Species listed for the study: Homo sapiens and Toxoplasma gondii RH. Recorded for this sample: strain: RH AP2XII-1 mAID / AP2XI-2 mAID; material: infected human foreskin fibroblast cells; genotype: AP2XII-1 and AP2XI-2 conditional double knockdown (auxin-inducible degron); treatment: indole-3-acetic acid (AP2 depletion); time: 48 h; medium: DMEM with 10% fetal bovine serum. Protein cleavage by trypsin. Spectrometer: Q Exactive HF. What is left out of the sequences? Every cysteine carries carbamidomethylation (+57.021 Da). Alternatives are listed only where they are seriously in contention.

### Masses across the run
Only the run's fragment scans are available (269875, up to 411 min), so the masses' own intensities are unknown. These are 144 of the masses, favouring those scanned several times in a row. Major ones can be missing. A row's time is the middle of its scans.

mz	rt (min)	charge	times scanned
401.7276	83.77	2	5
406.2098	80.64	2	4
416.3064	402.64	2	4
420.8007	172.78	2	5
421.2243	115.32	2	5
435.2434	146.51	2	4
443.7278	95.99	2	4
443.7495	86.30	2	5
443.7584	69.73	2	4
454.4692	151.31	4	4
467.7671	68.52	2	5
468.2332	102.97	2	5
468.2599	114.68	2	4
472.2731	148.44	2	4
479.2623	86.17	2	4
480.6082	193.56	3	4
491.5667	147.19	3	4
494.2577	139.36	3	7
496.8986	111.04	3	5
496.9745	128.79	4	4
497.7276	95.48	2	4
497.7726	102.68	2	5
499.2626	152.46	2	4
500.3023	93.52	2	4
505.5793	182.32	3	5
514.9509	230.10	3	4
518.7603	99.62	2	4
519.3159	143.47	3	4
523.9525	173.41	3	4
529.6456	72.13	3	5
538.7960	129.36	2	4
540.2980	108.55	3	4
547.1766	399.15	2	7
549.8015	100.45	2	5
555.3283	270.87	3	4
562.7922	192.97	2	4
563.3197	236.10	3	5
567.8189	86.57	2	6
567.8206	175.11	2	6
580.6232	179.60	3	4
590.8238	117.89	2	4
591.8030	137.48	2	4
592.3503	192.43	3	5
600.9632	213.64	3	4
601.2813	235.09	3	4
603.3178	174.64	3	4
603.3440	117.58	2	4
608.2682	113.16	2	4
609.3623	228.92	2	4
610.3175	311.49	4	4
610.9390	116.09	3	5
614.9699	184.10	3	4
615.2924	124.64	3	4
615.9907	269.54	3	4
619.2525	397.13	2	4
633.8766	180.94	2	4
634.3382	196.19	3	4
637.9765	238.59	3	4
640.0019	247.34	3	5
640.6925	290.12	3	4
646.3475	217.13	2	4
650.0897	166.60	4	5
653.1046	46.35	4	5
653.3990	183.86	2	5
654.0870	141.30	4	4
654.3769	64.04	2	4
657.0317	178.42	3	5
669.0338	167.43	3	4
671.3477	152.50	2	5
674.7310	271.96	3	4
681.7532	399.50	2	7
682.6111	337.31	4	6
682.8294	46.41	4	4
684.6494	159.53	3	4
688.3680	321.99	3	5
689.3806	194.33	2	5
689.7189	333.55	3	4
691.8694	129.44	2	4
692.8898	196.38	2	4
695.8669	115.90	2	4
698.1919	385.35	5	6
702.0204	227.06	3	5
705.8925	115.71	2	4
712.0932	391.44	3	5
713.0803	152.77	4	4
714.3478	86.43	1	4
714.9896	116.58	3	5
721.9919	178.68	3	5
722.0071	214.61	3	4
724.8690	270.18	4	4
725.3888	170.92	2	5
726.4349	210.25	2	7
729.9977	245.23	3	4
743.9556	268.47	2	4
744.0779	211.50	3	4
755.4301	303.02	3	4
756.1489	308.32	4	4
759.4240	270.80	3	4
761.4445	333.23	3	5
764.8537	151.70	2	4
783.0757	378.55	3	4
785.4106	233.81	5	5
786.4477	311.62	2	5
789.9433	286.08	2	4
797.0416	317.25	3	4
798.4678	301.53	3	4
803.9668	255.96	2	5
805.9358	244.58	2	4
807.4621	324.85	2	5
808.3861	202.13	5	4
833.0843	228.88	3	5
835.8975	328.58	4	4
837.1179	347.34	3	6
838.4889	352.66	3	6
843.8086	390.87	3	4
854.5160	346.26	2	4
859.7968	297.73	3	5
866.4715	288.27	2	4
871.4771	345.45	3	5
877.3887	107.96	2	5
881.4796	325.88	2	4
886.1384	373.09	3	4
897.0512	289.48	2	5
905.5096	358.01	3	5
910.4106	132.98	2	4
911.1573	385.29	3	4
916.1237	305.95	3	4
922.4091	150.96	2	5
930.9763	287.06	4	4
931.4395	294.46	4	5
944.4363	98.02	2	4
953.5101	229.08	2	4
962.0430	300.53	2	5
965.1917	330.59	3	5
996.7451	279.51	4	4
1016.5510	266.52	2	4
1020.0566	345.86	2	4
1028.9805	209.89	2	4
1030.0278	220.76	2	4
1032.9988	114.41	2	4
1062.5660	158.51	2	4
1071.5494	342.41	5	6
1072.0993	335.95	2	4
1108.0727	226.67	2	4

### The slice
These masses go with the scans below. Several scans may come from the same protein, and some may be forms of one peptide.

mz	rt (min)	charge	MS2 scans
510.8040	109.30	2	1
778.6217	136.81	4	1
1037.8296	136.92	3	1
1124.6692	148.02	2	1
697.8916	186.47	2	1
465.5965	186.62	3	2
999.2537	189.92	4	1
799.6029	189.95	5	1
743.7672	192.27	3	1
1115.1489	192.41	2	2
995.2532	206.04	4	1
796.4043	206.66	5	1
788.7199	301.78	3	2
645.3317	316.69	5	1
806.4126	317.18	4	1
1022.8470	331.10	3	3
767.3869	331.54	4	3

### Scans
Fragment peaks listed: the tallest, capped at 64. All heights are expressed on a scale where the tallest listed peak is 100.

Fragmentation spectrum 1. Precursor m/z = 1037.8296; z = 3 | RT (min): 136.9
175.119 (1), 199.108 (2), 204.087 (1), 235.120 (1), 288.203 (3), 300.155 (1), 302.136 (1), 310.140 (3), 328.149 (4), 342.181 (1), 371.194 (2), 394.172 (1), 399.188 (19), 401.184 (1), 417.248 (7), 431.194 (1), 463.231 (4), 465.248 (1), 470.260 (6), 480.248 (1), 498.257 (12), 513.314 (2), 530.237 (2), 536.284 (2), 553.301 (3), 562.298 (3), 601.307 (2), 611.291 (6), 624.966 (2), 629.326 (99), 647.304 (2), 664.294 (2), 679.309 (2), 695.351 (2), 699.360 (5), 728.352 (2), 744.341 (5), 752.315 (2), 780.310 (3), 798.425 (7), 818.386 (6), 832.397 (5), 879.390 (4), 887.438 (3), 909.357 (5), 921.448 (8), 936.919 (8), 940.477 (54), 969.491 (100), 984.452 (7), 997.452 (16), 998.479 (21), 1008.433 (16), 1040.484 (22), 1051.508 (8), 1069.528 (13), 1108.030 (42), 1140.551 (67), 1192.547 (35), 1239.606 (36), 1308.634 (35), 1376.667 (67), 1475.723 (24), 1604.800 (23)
Peptide candidates: {"PTEAVMVSEDDPHVEVHVAEPVDPDELR": "99%"}
From: DnaJ domain-containing protein (BN1205_095340, A0A125YKU7, Toxoplasma gondii)
Fragment matches: y1 175.12 | b2 199.11 | internal-PH 235.12 | y2 288.20 | a3 300.16 | internal-TEA 302.14 | b3-H2O 310.14 | b3 328.15 | a4 371.19 | b4 399.19 | y3 417.25 | internal-EAVM 431.19 | internal-PHVE 463.23 | internal-HVEV 465.25 | a5 470.26 | b5-H2O 480.25 | b5 498.26 | internal-PHVEV 562.30 | b6-H2O 611.29 | y5 629.33 | internal-PHVEVH 699.36 | b7 728.35 | y6 744.34 | b17++ 936.92 | y8 940.48 | y17++ 969.49 | y9-H2O 1051.51 | y9 1069.53 | y10 1140.55 | y21++ 1192.55 | y11 1239.61 | y12 1376.67 | y13 1475.72 | y14 1604.80

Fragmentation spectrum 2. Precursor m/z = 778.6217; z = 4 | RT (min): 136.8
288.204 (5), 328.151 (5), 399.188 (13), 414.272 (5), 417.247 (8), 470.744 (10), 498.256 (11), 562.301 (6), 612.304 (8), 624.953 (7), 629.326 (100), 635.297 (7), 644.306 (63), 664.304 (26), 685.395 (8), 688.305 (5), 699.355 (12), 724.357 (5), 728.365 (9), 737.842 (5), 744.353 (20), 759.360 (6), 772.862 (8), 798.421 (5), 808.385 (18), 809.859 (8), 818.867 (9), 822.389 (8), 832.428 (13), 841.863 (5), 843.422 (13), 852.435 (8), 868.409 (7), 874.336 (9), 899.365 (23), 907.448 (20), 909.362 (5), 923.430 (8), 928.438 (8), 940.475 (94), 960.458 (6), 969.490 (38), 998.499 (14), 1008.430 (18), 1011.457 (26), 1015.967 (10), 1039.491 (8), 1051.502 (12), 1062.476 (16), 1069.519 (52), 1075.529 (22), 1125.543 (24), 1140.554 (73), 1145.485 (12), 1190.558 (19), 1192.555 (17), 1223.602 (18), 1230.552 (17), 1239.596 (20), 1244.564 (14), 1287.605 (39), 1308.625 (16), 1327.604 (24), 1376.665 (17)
Same neutral mass as scan 1, in a different charge state and at about the same time. The peaks in common include that scan's y3, y5, y6, y8, y9, y10, y17++ and y21++.
Peptide candidates: {"PTEAVMVSEDDPHVEVHVAEPVDPDELR": "99%"}
From: DnaJ domain-containing protein (BN1205_095340, A0A125YKU7, Toxoplasma gondii)
Fragment matches: y2 288.20 | b3 328.15 | b4 399.19 | y3 417.25 | y8++ 470.74 | b5 498.26 | internal-PHVEV 562.30 | y5-NH3 612.30 | b17+++ 624.95 | y5 629.33 | internal-PHVEVH 699.36 | b7 728.37 | y6 744.35 | b15-H2O++ 809.86 | b15++ 818.87 | y7 843.42 | y15++ 852.44 | y8 940.48 | y17++ 969.49 | y9-H2O 1051.50 | y9 1069.52 | y10 1140.55 | y21++ 1192.56

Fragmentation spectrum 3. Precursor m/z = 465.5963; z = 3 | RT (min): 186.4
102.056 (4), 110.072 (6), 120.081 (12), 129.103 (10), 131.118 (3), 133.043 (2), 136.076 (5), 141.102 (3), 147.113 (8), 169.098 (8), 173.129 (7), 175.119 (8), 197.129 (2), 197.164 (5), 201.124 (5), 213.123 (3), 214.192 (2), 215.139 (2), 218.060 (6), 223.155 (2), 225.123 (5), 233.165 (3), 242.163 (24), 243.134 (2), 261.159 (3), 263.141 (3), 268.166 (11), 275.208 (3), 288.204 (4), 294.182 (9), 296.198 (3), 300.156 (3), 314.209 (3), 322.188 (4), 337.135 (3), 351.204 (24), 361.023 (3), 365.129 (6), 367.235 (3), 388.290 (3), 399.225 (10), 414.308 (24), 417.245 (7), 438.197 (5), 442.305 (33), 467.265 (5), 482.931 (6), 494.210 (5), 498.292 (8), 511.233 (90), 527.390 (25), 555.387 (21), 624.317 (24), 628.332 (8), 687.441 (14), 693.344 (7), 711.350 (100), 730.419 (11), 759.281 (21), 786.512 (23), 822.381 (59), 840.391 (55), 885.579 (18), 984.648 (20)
Peptide candidates: {"KISLLESLCGFK": "99%"}
From: DnaJ domain-containing protein (BN1205_095340, A0A125YKU7, Toxoplasma gondii)
Fragment matches: immonium E 102.06 | immonium F 120.08 | y1-H2O 129.10 | immonium C(cam) 133.04 | y1 147.11 | internal-IS-CO 173.13 | internal-IS 201.12 | a2 214.19 | internal-LE-CO 215.14 | internal-CG 218.06 | internal-LE-H2O 225.12 | internal-LE 243.13 | y2 294.18 | internal-ISL-H2O 296.20 | internal-ISL 314.21 | y3 351.20 | internal-CGF 365.13 | a4 414.31 | b4 442.31 | y4-NH3 494.21 | y4 511.23 | a5 527.39 | b5 555.39 | y5 624.32 | y6-H2O 693.34 | y6 711.35 | y7-H2O 822.38 | y7 840.39

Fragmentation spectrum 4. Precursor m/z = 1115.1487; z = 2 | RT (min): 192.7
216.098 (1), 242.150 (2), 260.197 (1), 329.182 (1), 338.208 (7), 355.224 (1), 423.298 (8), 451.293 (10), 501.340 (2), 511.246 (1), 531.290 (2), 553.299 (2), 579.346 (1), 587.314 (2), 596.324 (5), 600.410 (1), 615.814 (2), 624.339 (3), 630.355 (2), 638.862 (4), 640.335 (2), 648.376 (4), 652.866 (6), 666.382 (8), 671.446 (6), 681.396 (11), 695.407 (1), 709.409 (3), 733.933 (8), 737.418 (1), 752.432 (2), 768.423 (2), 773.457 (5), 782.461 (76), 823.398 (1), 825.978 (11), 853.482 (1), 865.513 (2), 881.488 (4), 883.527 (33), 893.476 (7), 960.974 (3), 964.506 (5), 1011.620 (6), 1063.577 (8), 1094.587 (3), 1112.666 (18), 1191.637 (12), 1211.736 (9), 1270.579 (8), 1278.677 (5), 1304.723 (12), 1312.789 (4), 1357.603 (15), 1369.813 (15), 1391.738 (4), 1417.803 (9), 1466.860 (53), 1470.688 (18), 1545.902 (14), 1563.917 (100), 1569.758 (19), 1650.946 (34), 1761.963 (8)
Peptide candidates: {"(pyro)-QLLIQSPPGTVTKPDAVQIIK": "99%"}
From: DnaJ domain-containing protein (BN1205_095340, A0A125YKU7, Toxoplasma gondii)
Fragment matches: internal-QS 216.10 | internal-IQ 242.15 | y2 260.20 | internal-IQS 329.18 | b3 338.21 | a4 423.30 | b4 451.29 | y4 501.34 | internal-PPGTVT 553.30 | b5 579.35 | y5 600.41 | internal-PDAVQI 624.34 | b6-H2O 648.38 | b6 666.38 | y6 671.45 | y14++ 733.93 | y15-H2O++ 773.46 | y15++ 782.46 | y16++ 825.98 | y8-H2O 865.51 | y17-NH3++ 881.49 | y8 883.53 | y9 1011.62 | y10 1112.67 | y11 1211.74 | y12 1312.79 | y13 1369.81 | y14 1466.86 | y15-H2O 1545.90 | y15 1563.92 | y16 1650.95 | y17-NH3 1761.96

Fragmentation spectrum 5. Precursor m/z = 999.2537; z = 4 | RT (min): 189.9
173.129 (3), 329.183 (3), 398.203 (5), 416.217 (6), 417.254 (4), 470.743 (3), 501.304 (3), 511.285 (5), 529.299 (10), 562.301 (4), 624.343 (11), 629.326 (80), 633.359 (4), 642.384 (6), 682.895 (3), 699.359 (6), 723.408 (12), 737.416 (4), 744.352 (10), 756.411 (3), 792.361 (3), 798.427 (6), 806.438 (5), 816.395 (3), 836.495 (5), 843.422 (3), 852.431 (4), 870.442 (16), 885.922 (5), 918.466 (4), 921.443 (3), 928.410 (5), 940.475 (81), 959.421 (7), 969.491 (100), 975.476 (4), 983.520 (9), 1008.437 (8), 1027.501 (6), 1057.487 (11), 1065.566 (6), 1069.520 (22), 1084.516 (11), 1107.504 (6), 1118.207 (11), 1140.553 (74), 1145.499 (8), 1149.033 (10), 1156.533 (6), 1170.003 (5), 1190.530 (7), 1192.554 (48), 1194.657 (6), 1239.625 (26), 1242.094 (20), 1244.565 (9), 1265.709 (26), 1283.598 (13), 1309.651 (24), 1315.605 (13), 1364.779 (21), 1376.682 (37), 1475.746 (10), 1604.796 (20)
Against scan 1, this peptide measures about 882.52 Da heavier. The peaks in common include scan 1's y9, y10, y11, y12, y13, y14, y17++ and y21++.
Peptide candidates: {"SLSQILPKPTEAVM(ox)VSEDDPHVEVHVAEPVDPDELR": "98%"}
From: DnaJ domain-containing protein (BN1205_095340, A0A125YKU7, Toxoplasma gondii)
Fragment matches: a2 173.13 | internal-LSQ 329.18 | b4-H2O 398.20 | b4 416.22 | y8++ 470.74 | a5 501.30 | b5-H2O 511.29 | b5 529.30 | internal-PHVEV 562.30 | y5 629.33 | b12++ 633.36 | b6 642.38 | b13++ 682.90 | internal-PHVEVH 699.36 | y6 744.35 | b14++ 756.41 | y7 843.42 | y15++ 852.43 | y8 940.48 | y17++ 969.49 | y9 1069.52 | y19++ 1084.52 | y30+++ 1118.21 | y10 1140.55 | y20++ 1149.03 | y21++ 1192.55 | y11 1239.63 | y22++ 1242.09 | b12 1265.71 | b24++ 1309.65 | y23++ 1315.61 | b13 1364.78 | y12 1376.68 | y13 1475.75 | y14 1604.80

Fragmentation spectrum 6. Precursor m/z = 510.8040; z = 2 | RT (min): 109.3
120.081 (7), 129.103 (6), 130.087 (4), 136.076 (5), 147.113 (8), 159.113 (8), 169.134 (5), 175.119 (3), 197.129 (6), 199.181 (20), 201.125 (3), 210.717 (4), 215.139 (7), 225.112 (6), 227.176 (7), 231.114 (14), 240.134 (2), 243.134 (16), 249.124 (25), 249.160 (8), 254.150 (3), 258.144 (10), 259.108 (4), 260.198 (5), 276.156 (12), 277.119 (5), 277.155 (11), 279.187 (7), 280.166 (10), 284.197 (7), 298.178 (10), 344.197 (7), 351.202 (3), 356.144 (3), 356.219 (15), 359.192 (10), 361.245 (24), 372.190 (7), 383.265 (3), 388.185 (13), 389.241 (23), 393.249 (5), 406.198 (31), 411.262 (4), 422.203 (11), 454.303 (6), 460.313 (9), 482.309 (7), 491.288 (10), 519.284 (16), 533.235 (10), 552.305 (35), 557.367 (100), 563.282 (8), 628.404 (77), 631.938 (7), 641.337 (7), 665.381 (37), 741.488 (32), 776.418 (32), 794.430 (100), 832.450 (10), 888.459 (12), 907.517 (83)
Peptide candidates: {"ILEIYIEK": "99%"}
From: DnaJ domain-containing protein (BN1205_095340, A0A125YKU7, Toxoplasma gondii)
Fragment matches: y1-H2O 129.10 | y1-NH3 130.09 | immonium Y 136.08 | y1 147.11 | a2 199.18 | b2 227.18 | y2-H2O 258.14 | y2 276.16 | b3 356.22 | internal-EIY-H2O 388.19 | y3 389.24 | internal-EIY 406.20 | internal-LEIY 519.28 | y4 552.31 | y5 665.38 | y6-H2O 776.42 | y6 794.43 | y7 907.52

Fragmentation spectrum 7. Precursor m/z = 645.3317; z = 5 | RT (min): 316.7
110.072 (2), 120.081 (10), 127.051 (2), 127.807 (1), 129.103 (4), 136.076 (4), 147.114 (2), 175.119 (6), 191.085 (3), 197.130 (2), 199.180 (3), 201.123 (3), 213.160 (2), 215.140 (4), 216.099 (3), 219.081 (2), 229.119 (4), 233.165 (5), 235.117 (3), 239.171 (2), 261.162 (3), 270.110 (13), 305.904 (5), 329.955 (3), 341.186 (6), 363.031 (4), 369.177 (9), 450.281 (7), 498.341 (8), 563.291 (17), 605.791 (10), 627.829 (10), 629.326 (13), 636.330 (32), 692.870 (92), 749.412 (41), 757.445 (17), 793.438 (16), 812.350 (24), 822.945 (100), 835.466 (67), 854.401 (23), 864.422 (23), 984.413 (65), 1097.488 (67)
Peptide candidates: {"GDADERPNEIPGDVIFILEQQEHAVFKR": "90%"}
From: DnaJ domain-containing protein (BN1205_095340, A0A125YKU7, Toxoplasma gondii)
Fragment matches: immonium H 110.07 | immonium F 120.08 | y1 175.12 | internal-VI 213.16 | a3 216.10 | internal-IF-CO 233.17 | internal-IF 261.16 | internal-PGD 270.11 | internal-PGDV 369.18 | y3 450.28 | y9-NH3++ 563.29 | internal-PGDVIF 629.33 | y10++ 636.33 | y11++ 692.87 | y12++ 749.41 | y6 757.45 | y13++ 822.95 | b16-H2O++ 854.40 | b9 984.41 | b10 1097.49

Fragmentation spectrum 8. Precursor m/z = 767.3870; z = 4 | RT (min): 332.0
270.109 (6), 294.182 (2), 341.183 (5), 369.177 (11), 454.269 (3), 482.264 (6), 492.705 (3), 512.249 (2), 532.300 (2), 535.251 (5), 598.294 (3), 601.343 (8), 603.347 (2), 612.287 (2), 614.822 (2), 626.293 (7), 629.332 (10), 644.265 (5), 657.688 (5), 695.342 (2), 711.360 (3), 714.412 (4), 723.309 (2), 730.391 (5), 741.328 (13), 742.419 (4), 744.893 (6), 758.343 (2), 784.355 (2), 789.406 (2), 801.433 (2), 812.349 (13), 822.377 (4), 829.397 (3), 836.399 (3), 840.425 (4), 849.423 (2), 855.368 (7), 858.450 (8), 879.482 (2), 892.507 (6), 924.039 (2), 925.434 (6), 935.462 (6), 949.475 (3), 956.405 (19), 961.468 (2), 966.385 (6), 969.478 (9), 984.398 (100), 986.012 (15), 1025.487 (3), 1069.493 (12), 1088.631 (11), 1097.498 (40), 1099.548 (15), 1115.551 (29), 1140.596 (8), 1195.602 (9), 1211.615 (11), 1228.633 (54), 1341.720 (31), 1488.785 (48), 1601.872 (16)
Compared with scan 7, this peptide measures about 156.10 Da lighter. Recurring here: scan 7's b9 and b10. Shifted by that mass, divided by the ion's charge: scan 7's y3 to 294.18 (y2 here), y6 to 601.34 (y5 here), y11++ to 614.82 (y10++ here), y13++ to 744.89 (y12++ here).
Peptide candidates: {"GDADERPNEIPGDVIFILEQQEHAVFK": "99%"}
From: DnaJ domain-containing protein (BN1205_095340, A0A125YKU7, Toxoplasma gondii)
Fragment matches: internal-PGD 270.11 | y2 294.18 | internal-PGDV 369.18 | internal-PGDVI 482.26 | b9++ 492.71 | y5 601.34 | y10++ 614.82 | b12++ 626.29 | internal-PGDVIF 629.33 | b6 644.27 | b7-H2O 723.31 | y6 730.39 | b7 741.33 | y12++ 744.89 | y13++ 801.43 | b8 855.37 | y7 858.45 | a9 956.41 | b9-H2O 966.39 | y8-NH3 969.48 | b9 984.40 | a10 1069.49 | b10 1097.50 | y9 1115.55 | y10-NH3 1211.62 | y10 1228.63 | y11 1341.72 | y12 1488.79 | y13 1601.87

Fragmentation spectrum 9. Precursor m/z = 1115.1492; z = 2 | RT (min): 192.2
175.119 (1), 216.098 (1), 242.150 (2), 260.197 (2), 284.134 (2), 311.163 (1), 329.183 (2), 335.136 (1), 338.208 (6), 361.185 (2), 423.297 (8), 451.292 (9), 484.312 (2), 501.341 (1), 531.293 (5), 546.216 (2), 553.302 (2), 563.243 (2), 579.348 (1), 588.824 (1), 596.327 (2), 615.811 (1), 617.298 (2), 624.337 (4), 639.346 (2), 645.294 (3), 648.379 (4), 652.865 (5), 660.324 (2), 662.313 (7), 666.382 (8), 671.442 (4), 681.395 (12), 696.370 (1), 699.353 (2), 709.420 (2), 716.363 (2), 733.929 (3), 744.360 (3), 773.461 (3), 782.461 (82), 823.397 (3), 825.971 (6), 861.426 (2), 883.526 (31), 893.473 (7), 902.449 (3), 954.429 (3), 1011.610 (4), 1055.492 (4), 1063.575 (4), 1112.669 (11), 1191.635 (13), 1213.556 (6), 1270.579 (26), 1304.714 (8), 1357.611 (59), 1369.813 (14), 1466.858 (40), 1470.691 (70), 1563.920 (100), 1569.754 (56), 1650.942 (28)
Same precursor as scan 4. The peaks in common include that scan's y10, y13, y14, y14++, y15, y15++, y16 and y16++.
Peptide candidates: {"(pyro)-QLLIQSPPGTVTKPDAVQIIK": "99%"}
From: DnaJ domain-containing protein (BN1205_095340, A0A125YKU7, Toxoplasma gondii)
Fragment matches: internal-QS 216.10 | internal-IQ 242.15 | y2 260.20 | internal-IQS 329.18 | b3 338.21 | a4 423.30 | b4 451.29 | y4-NH3 484.31 | y4 501.34 | internal-PPGTVT 553.30 | b5 579.35 | internal-PDAVQI 624.34 | b6-H2O 648.38 | b6 666.38 | y6 671.44 | y14++ 733.93 | y15-H2O++ 773.46 | y15++ 782.46 | y16++ 825.97 | y8 883.53 | y9 1011.61 | y10 1112.67 | y13 1369.81 | y14 1466.86 | y15 1563.92 | y16 1650.94

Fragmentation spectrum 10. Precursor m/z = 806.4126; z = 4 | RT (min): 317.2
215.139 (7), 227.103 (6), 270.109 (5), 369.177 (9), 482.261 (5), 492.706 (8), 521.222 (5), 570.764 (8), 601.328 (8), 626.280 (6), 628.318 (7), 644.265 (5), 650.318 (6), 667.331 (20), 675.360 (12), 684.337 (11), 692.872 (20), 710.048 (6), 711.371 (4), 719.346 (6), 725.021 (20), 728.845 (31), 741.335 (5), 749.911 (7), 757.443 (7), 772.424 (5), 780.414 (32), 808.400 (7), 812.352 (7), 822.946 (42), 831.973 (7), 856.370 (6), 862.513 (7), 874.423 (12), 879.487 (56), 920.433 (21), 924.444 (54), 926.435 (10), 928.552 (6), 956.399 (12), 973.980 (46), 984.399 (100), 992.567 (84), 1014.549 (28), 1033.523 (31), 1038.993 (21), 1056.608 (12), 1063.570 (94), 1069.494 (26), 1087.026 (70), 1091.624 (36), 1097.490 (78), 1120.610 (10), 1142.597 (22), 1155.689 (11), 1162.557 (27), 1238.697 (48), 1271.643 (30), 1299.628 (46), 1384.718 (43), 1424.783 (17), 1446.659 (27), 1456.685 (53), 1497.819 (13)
The same neutral mass as scan 7, at another charge and at about the same time. The peaks in common include scan 7's b9, b10, y6, y11++ and y13++.
Peptide candidates: {"GDADERPNEIPGDVIFILEQQEHAVFKR": "90%"}
From: DnaJ domain-containing protein (BN1205_095340, A0A125YKU7, Toxoplasma gondii)
Fragment matches: internal-PGD 270.11 | internal-PGDV 369.18 | internal-PGDVI 482.26 | b9++ 492.71 | b12++ 626.28 | b6 644.27 | y11++ 692.87 | y6 757.44 | y13++ 822.95 | y14++ 879.49 | a9 956.40 | b9 984.40 | y8 1014.55 | y18++ 1063.57 | a10 1069.49 | b10 1097.49 | y9 1142.60 | y10 1271.64 | y11 1384.72 | y12 1497.82

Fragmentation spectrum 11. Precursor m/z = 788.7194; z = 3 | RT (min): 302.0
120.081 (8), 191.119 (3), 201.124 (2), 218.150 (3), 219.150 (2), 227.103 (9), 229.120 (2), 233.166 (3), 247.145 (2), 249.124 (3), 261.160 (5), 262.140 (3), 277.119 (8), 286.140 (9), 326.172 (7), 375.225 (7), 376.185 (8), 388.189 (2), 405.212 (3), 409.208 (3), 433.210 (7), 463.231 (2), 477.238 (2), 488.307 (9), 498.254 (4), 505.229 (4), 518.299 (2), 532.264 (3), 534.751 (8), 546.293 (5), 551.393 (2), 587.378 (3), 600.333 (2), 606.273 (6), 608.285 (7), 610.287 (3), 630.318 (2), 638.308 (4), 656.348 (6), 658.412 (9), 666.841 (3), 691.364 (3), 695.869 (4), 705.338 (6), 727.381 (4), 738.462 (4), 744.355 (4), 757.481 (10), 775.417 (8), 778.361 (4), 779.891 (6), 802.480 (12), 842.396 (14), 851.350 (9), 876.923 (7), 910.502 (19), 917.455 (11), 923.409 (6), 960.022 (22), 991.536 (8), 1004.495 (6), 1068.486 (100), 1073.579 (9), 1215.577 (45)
Peptide candidates: {"GDLFIVFEVEFPEHVSDADAK": "90%"}
From: DnaJ domain-containing protein (BN1205_095340, A0A125YKU7, Toxoplasma gondii)
Fragment matches: immonium F 120.08 | y2-NH3 201.12 | y2 218.15 | internal-VF-CO 219.15 | internal-PE 227.10 | internal-DL 229.12 | internal-LF-CO 233.17 | internal-VF 247.15 | internal-FE-CO 249.12 | internal-LF 261.16 | internal-FE 277.12 | b3 286.14 | internal-DLF 376.19 | a4 405.21 | b4 433.21 | internal-PEHV 463.23 | internal-FEVE 505.23 | a5 518.30 | y10++ 534.75 | b5 546.29 | y6 606.27 | y11++ 608.29 | y7 705.34 | y8 842.40 | y10 1068.49 | y11 1215.58

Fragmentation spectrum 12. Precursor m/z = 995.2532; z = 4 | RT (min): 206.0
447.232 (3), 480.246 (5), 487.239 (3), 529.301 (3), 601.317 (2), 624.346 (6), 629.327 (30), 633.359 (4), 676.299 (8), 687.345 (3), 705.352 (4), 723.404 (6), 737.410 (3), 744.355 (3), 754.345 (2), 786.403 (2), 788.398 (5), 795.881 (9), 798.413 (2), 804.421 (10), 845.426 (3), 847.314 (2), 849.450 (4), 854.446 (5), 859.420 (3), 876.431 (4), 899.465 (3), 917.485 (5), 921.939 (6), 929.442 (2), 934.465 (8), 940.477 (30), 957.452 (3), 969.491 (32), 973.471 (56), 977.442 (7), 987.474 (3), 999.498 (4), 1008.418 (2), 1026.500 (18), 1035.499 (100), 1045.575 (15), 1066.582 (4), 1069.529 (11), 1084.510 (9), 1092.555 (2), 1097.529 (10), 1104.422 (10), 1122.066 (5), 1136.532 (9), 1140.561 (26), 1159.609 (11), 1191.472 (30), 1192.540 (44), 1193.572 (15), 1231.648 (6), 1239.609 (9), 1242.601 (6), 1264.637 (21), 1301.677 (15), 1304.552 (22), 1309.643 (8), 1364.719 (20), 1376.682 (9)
Relative to scan 5, the neutral mass is about 16.00 Da lighter. Recurring here: scan 5's y8, y9, y10, y11, y12, y17++, y19++ and y21++. Shifted by that mass, divided by the ion's charge: scan 5's b24++ to 1301.68.
Peptide candidates: {"SLSQILPKPTEAVMVSEDDPHVEVHVAEPVDPDELR": "90%"}
From: DnaJ domain-containing protein (BN1205_095340, A0A125YKU7, Toxoplasma gondii)
Fragment matches: b5 529.30 | b12-H2O++ 624.35 | y5 629.33 | b12++ 633.36 | y6 744.36 | y8 940.48 | y17++ 969.49 | y9 1069.53 | y19++ 1084.51 | y10 1140.56 | y21++ 1192.54 | y11 1239.61 | b24++ 1301.68 | y12 1376.68
Probable co-eluting peptide: LIVESFDLPPSPTPQTAGYPSLGGDSGAGR (3+, m/z 996.16): y5 447.23 | y8 676.30 | b7 804.42 | y11 973.47 | y12 1136.53

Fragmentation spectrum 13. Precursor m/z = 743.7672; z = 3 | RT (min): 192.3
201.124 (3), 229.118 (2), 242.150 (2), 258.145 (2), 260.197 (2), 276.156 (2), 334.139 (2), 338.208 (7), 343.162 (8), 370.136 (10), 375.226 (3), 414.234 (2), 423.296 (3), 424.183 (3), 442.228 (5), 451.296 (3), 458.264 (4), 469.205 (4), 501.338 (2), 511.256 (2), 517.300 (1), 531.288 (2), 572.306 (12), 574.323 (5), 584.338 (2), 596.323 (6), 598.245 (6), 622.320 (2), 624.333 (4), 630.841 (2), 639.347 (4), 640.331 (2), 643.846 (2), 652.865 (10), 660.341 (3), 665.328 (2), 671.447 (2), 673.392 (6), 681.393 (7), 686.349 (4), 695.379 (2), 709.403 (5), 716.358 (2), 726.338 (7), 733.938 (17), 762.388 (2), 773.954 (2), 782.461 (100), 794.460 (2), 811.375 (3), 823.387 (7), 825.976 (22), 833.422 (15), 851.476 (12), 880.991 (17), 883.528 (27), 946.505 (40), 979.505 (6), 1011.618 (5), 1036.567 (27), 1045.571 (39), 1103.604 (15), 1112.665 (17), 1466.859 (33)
The same neutral mass as scan 4, in a different charge state and at about the same time. Shared peaks include scan 4's y6, y8, y9, y10, y14, y14++, y15++ and y16++.
Peptide candidates: {"(pyro)-QLLIQSPPGTVTKPDAVQIIK": "99%"}
From: DnaJ domain-containing protein (BN1205_095340, A0A125YKU7, Toxoplasma gondii)
Fragment matches: internal-TV 201.12 | internal-IQ 242.15 | internal-GTV 258.15 | y2 260.20 | b3 338.21 | a4 423.30 | internal-TKPD 442.23 | b4 451.30 | y4 501.34 | internal-PDAVQ 511.26 | internal-PGTVTK 584.34 | internal-PDAVQI 624.33 | y6 671.45 | y14++ 733.94 | y15-NH3++ 773.95 | y15++ 782.46 | y16++ 825.98 | y8 883.53 | y9 1011.62 | y10 1112.67 | y14 1466.86

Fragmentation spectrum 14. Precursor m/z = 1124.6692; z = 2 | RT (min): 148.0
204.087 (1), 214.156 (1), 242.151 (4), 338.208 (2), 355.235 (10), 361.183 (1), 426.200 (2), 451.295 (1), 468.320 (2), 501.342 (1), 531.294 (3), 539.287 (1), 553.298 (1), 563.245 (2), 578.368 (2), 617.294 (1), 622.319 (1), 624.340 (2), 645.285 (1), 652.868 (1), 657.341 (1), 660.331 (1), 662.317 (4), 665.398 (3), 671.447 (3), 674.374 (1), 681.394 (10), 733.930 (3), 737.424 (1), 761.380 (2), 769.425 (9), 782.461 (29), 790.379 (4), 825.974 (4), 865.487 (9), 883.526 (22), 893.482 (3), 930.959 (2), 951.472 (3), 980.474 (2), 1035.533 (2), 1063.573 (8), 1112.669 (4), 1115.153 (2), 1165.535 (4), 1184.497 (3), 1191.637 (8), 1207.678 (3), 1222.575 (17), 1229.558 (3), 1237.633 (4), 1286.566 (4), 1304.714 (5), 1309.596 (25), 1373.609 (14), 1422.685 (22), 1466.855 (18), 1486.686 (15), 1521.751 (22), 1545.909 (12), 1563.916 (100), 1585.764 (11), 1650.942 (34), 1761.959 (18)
Peptide candidates: {"QLLIQSPPGTVTKPDAVQIIK isolated at M+2": "99%"}
From: DnaJ domain-containing protein (BN1205_095340, A0A125YKU7, Toxoplasma gondii)
Fragment matches: a2 214.16 | b2 242.15 | b3-NH3 338.21 | b3 355.24 | b4-NH3 451.30 | b4 468.32 | y4 501.34 | internal-PPGTVT 553.30 | b5-H2O 578.37 | internal-PDAVQI 624.34 | b6-H2O 665.40 | y6 671.45 | y14++ 733.93 | y15++ 782.46 | y16++ 825.97 | y8 883.53 | y10 1112.67 | p-NH3++ 1115.15 | y14 1466.86 | y15-H2O 1545.91 | y15 1563.92 | y16 1650.94

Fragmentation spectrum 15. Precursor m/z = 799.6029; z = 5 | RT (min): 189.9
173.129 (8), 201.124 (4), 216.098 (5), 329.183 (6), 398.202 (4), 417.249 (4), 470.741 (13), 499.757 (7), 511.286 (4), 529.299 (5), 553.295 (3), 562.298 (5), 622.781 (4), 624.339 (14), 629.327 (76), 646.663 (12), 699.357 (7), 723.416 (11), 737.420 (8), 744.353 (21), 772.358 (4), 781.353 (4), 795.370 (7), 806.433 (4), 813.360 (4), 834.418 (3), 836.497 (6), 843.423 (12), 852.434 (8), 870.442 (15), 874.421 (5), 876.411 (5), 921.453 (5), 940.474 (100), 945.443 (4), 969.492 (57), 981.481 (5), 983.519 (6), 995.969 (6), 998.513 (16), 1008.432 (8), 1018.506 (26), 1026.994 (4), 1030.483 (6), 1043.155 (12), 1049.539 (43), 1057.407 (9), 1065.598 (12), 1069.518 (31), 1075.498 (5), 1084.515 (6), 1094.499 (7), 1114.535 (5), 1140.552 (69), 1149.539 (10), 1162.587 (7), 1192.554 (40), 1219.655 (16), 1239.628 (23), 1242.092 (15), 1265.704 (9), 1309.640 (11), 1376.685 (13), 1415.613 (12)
Same neutral mass as scan 5, at another charge and at about the same time. Recurring here: that scan's y10, y11, y12, y15++, y17++, y19++, y21++ and y22++.
Peptide candidates: {"SLSQILPKPTEAVM(ox)VSEDDPHVEVHVAEPVDPDELR": "98%"}
From: DnaJ domain-containing protein (BN1205_095340, A0A125YKU7, Toxoplasma gondii)
Fragment matches: a2 173.13 | b2 201.12 | internal-SQ 216.10 | internal-LSQ 329.18 | b4-H2O 398.20 | y3 417.25 | y8++ 470.74 | b5-H2O 511.29 | b5 529.30 | internal-PKPTE 553.30 | internal-PHVEV 562.30 | internal-PKPTEA 624.34 | y5 629.33 | y17+++ 646.66 | internal-PHVEVH 699.36 | y6 744.35 | y21+++ 795.37 | y7 843.42 | y15++ 852.43 | y8 940.47 | y17++ 969.49 | y18++ 1026.99 | y28+++ 1043.16 | y9 1069.52 | y19++ 1084.52 | y10 1140.55 | y21++ 1192.55 | y11 1239.63 | y22++ 1242.09 | b12 1265.70 | y12 1376.69

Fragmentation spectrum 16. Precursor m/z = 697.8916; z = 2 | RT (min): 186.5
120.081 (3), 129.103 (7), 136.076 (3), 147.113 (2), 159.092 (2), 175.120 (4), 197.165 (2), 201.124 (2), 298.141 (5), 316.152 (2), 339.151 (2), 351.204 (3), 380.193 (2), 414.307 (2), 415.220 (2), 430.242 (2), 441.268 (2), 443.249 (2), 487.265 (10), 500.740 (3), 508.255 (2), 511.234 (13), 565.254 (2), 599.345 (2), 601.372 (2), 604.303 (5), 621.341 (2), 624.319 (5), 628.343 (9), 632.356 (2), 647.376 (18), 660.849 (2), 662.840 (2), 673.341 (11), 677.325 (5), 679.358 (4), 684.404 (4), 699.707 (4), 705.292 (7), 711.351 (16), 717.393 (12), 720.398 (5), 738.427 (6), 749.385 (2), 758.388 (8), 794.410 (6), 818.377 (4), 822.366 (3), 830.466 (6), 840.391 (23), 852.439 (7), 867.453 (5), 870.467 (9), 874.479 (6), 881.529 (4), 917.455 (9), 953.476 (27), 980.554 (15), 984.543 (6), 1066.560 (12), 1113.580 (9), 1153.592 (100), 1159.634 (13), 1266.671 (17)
The same neutral mass as scan 3, in a different charge state and at about the same time. The peaks in common include scan 3's y1, y3, y4, y5, y6 and y7.
Peptide candidates: {"KISLLESLCGFK": "99%"}
From: DnaJ domain-containing protein (BN1205_095340, A0A125YKU7, Toxoplasma gondii)
Fragment matches: immonium F 120.08 | y1-H2O 129.10 | y1 147.11 | internal-IS 201.12 | y3 351.20 | internal-SLLE 443.25 | y4 511.23 | y5 624.32 | y6 711.35 | y7 840.39 | y8 953.48 | y9 1066.56 | y10 1153.59 | y11 1266.67

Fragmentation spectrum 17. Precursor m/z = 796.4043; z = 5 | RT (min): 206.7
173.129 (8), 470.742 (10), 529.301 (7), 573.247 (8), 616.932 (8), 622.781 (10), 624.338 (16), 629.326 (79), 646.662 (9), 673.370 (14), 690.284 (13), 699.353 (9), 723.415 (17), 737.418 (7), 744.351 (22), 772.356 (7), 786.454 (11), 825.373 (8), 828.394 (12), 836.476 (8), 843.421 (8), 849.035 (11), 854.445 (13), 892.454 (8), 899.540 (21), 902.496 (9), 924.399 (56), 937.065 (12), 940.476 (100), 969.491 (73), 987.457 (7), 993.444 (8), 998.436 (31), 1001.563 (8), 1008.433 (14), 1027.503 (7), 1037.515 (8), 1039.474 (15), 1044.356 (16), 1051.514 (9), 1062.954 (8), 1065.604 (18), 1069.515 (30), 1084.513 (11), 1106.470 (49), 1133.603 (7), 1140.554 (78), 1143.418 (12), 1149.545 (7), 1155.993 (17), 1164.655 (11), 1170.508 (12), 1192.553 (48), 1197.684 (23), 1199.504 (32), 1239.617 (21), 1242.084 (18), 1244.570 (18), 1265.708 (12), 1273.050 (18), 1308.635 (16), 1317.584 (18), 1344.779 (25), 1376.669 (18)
Same neutral mass as scan 12, in a different charge state. The peaks in common include scan 12's y8, y9, y10, y11, y12, y17++, y19++ and y21++.
Peptide candidates: {"SLSQILPKPTEAVMVSEDDPHVEVHVAEPVDPDELR": "90%"}
From: DnaJ domain-containing protein (BN1205_095340, A0A125YKU7, Toxoplasma gondii)
Fragment matches: a2 173.13 | y8++ 470.74 | b5 529.30 | internal-PKPTEA 624.34 | y5 629.33 | y17+++ 646.66 | internal-PHVEVH 699.35 | y6 744.35 | y22+++ 828.39 | y7 843.42 | y8 940.48 | y17++ 969.49 | y9-H2O 1051.51 | y9 1069.52 | y19++ 1084.51 | y10 1140.55 | y21++ 1192.55 | y11 1239.62 | y22++ 1242.08 | b12 1265.71 | y12 1376.67

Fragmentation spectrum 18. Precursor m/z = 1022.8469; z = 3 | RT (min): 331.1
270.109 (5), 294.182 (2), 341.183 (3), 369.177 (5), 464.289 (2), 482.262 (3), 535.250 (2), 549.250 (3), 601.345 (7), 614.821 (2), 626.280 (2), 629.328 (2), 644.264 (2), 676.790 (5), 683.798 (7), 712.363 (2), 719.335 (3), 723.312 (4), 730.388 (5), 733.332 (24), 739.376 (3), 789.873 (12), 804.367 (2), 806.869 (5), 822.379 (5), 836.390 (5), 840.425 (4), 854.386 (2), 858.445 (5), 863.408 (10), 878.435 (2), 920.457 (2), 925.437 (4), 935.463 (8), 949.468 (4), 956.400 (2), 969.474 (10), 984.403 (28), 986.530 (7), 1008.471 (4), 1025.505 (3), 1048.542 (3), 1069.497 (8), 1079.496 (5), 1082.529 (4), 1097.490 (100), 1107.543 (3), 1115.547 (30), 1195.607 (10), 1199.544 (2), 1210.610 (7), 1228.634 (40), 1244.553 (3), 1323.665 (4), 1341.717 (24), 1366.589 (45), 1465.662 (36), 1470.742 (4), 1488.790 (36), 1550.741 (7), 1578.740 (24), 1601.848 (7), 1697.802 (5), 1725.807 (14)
Same neutral mass as scan 8, at another charge. Recurring here: scan 8's y5, y6, y7, y9, y10, y10++, y11 and y12.
Peptide candidates: {"GDADERPNEIPGDVIFILEQQEHAVFK": "99%"}
From: DnaJ domain-containing protein (BN1205_095340, A0A125YKU7, Toxoplasma gondii)
Fragment matches: internal-PGD 270.11 | y2 294.18 | internal-PGDV 369.18 | y4 464.29 | internal-PGDVI 482.26 | b10++ 549.25 | y5 601.35 | y10++ 614.82 | b12++ 626.28 | internal-PGDVIF 629.33 | b6 644.26 | b13++ 683.80 | b7-H2O 723.31 | y6 730.39 | b14++ 733.33 | b15++ 789.87 | y7 858.45 | b16++ 863.41 | y8-NH3 969.47 | b9 984.40 | a10 1069.50 | b10 1097.49 | y9 1115.55 | y10 1228.63 | y11 1341.72 | b13 1366.59 | b14 1465.66 | y12 1488.79 | a15 1550.74 | b15 1578.74 | b16 1725.81

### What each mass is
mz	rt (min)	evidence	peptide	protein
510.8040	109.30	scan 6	ILEIYIEK	DnaJ domain-containing protein (A0A125YKU7)
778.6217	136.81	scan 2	PTEAVMVSEDDPHVEVHVAEPVDPDELR	DnaJ domain-containing protein (A0A125YKU7)
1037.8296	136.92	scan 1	PTEAVMVSEDDPHVEVHVAEPVDPDELR	DnaJ domain-containing protein (A0A125YKU7)
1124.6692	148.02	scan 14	QLLIQSPPGTVTKPDAVQIIK isolated at M+2	DnaJ domain-containing protein (A0A125YKU7)
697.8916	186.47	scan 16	KISLLESLCGFK	DnaJ domain-containing protein (A0A125YKU7)
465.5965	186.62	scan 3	KISLLESLCGFK	DnaJ domain-containing protein (A0A125YKU7)
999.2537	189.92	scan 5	SLSQILPKPTEAVM(ox)VSEDDPHVEVHVAEPVDPDELR	DnaJ domain-containing protein (A0A125YKU7)
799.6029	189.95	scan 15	SLSQILPKPTEAVM(ox)VSEDDPHVEVHVAEPVDPDELR	DnaJ domain-containing protein (A0A125YKU7)
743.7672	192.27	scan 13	(pyro)-QLLIQSPPGTVTKPDAVQIIK	DnaJ domain-containing protein (A0A125YKU7)
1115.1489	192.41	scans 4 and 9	(pyro)-QLLIQSPPGTVTKPDAVQIIK	DnaJ domain-containing protein (A0A125YKU7)
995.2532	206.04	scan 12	SLSQILPKPTEAVMVSEDDPHVEVHVAEPVDPDELR	DnaJ domain-containing protein (A0A125YKU7)
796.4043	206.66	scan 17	SLSQILPKPTEAVMVSEDDPHVEVHVAEPVDPDELR	DnaJ domain-containing protein (A0A125YKU7)
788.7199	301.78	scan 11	GDLFIVFEVEFPEHVSDADAK	DnaJ domain-containing protein (A0A125YKU7)
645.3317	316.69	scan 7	GDADERPNEIPGDVIFILEQQEHAVFKR	DnaJ domain-containing protein (A0A125YKU7)
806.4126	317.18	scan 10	GDADERPNEIPGDVIFILEQQEHAVFKR	DnaJ domain-containing protein (A0A125YKU7)
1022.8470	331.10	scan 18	GDADERPNEIPGDVIFILEQQEHAVFK	DnaJ domain-containing protein (A0A125YKU7)
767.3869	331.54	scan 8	GDADERPNEIPGDVIFILEQQEHAVFK	DnaJ domain-containing protein (A0A125YKU7)

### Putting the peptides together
- Scans 1, 2, 3, 4, 5, 6, 7, 8, 9, 10, 11, 12, 13, 14, 15, 16, 17 and 18: 8 peptides of DnaJ domain-containing protein (BN1205_095340, A0A125YKU7, Toxoplasma gondii). These scans cover residues 228-235, 247-274, 284-295, 305-325 and 339-395 of its 426 residues.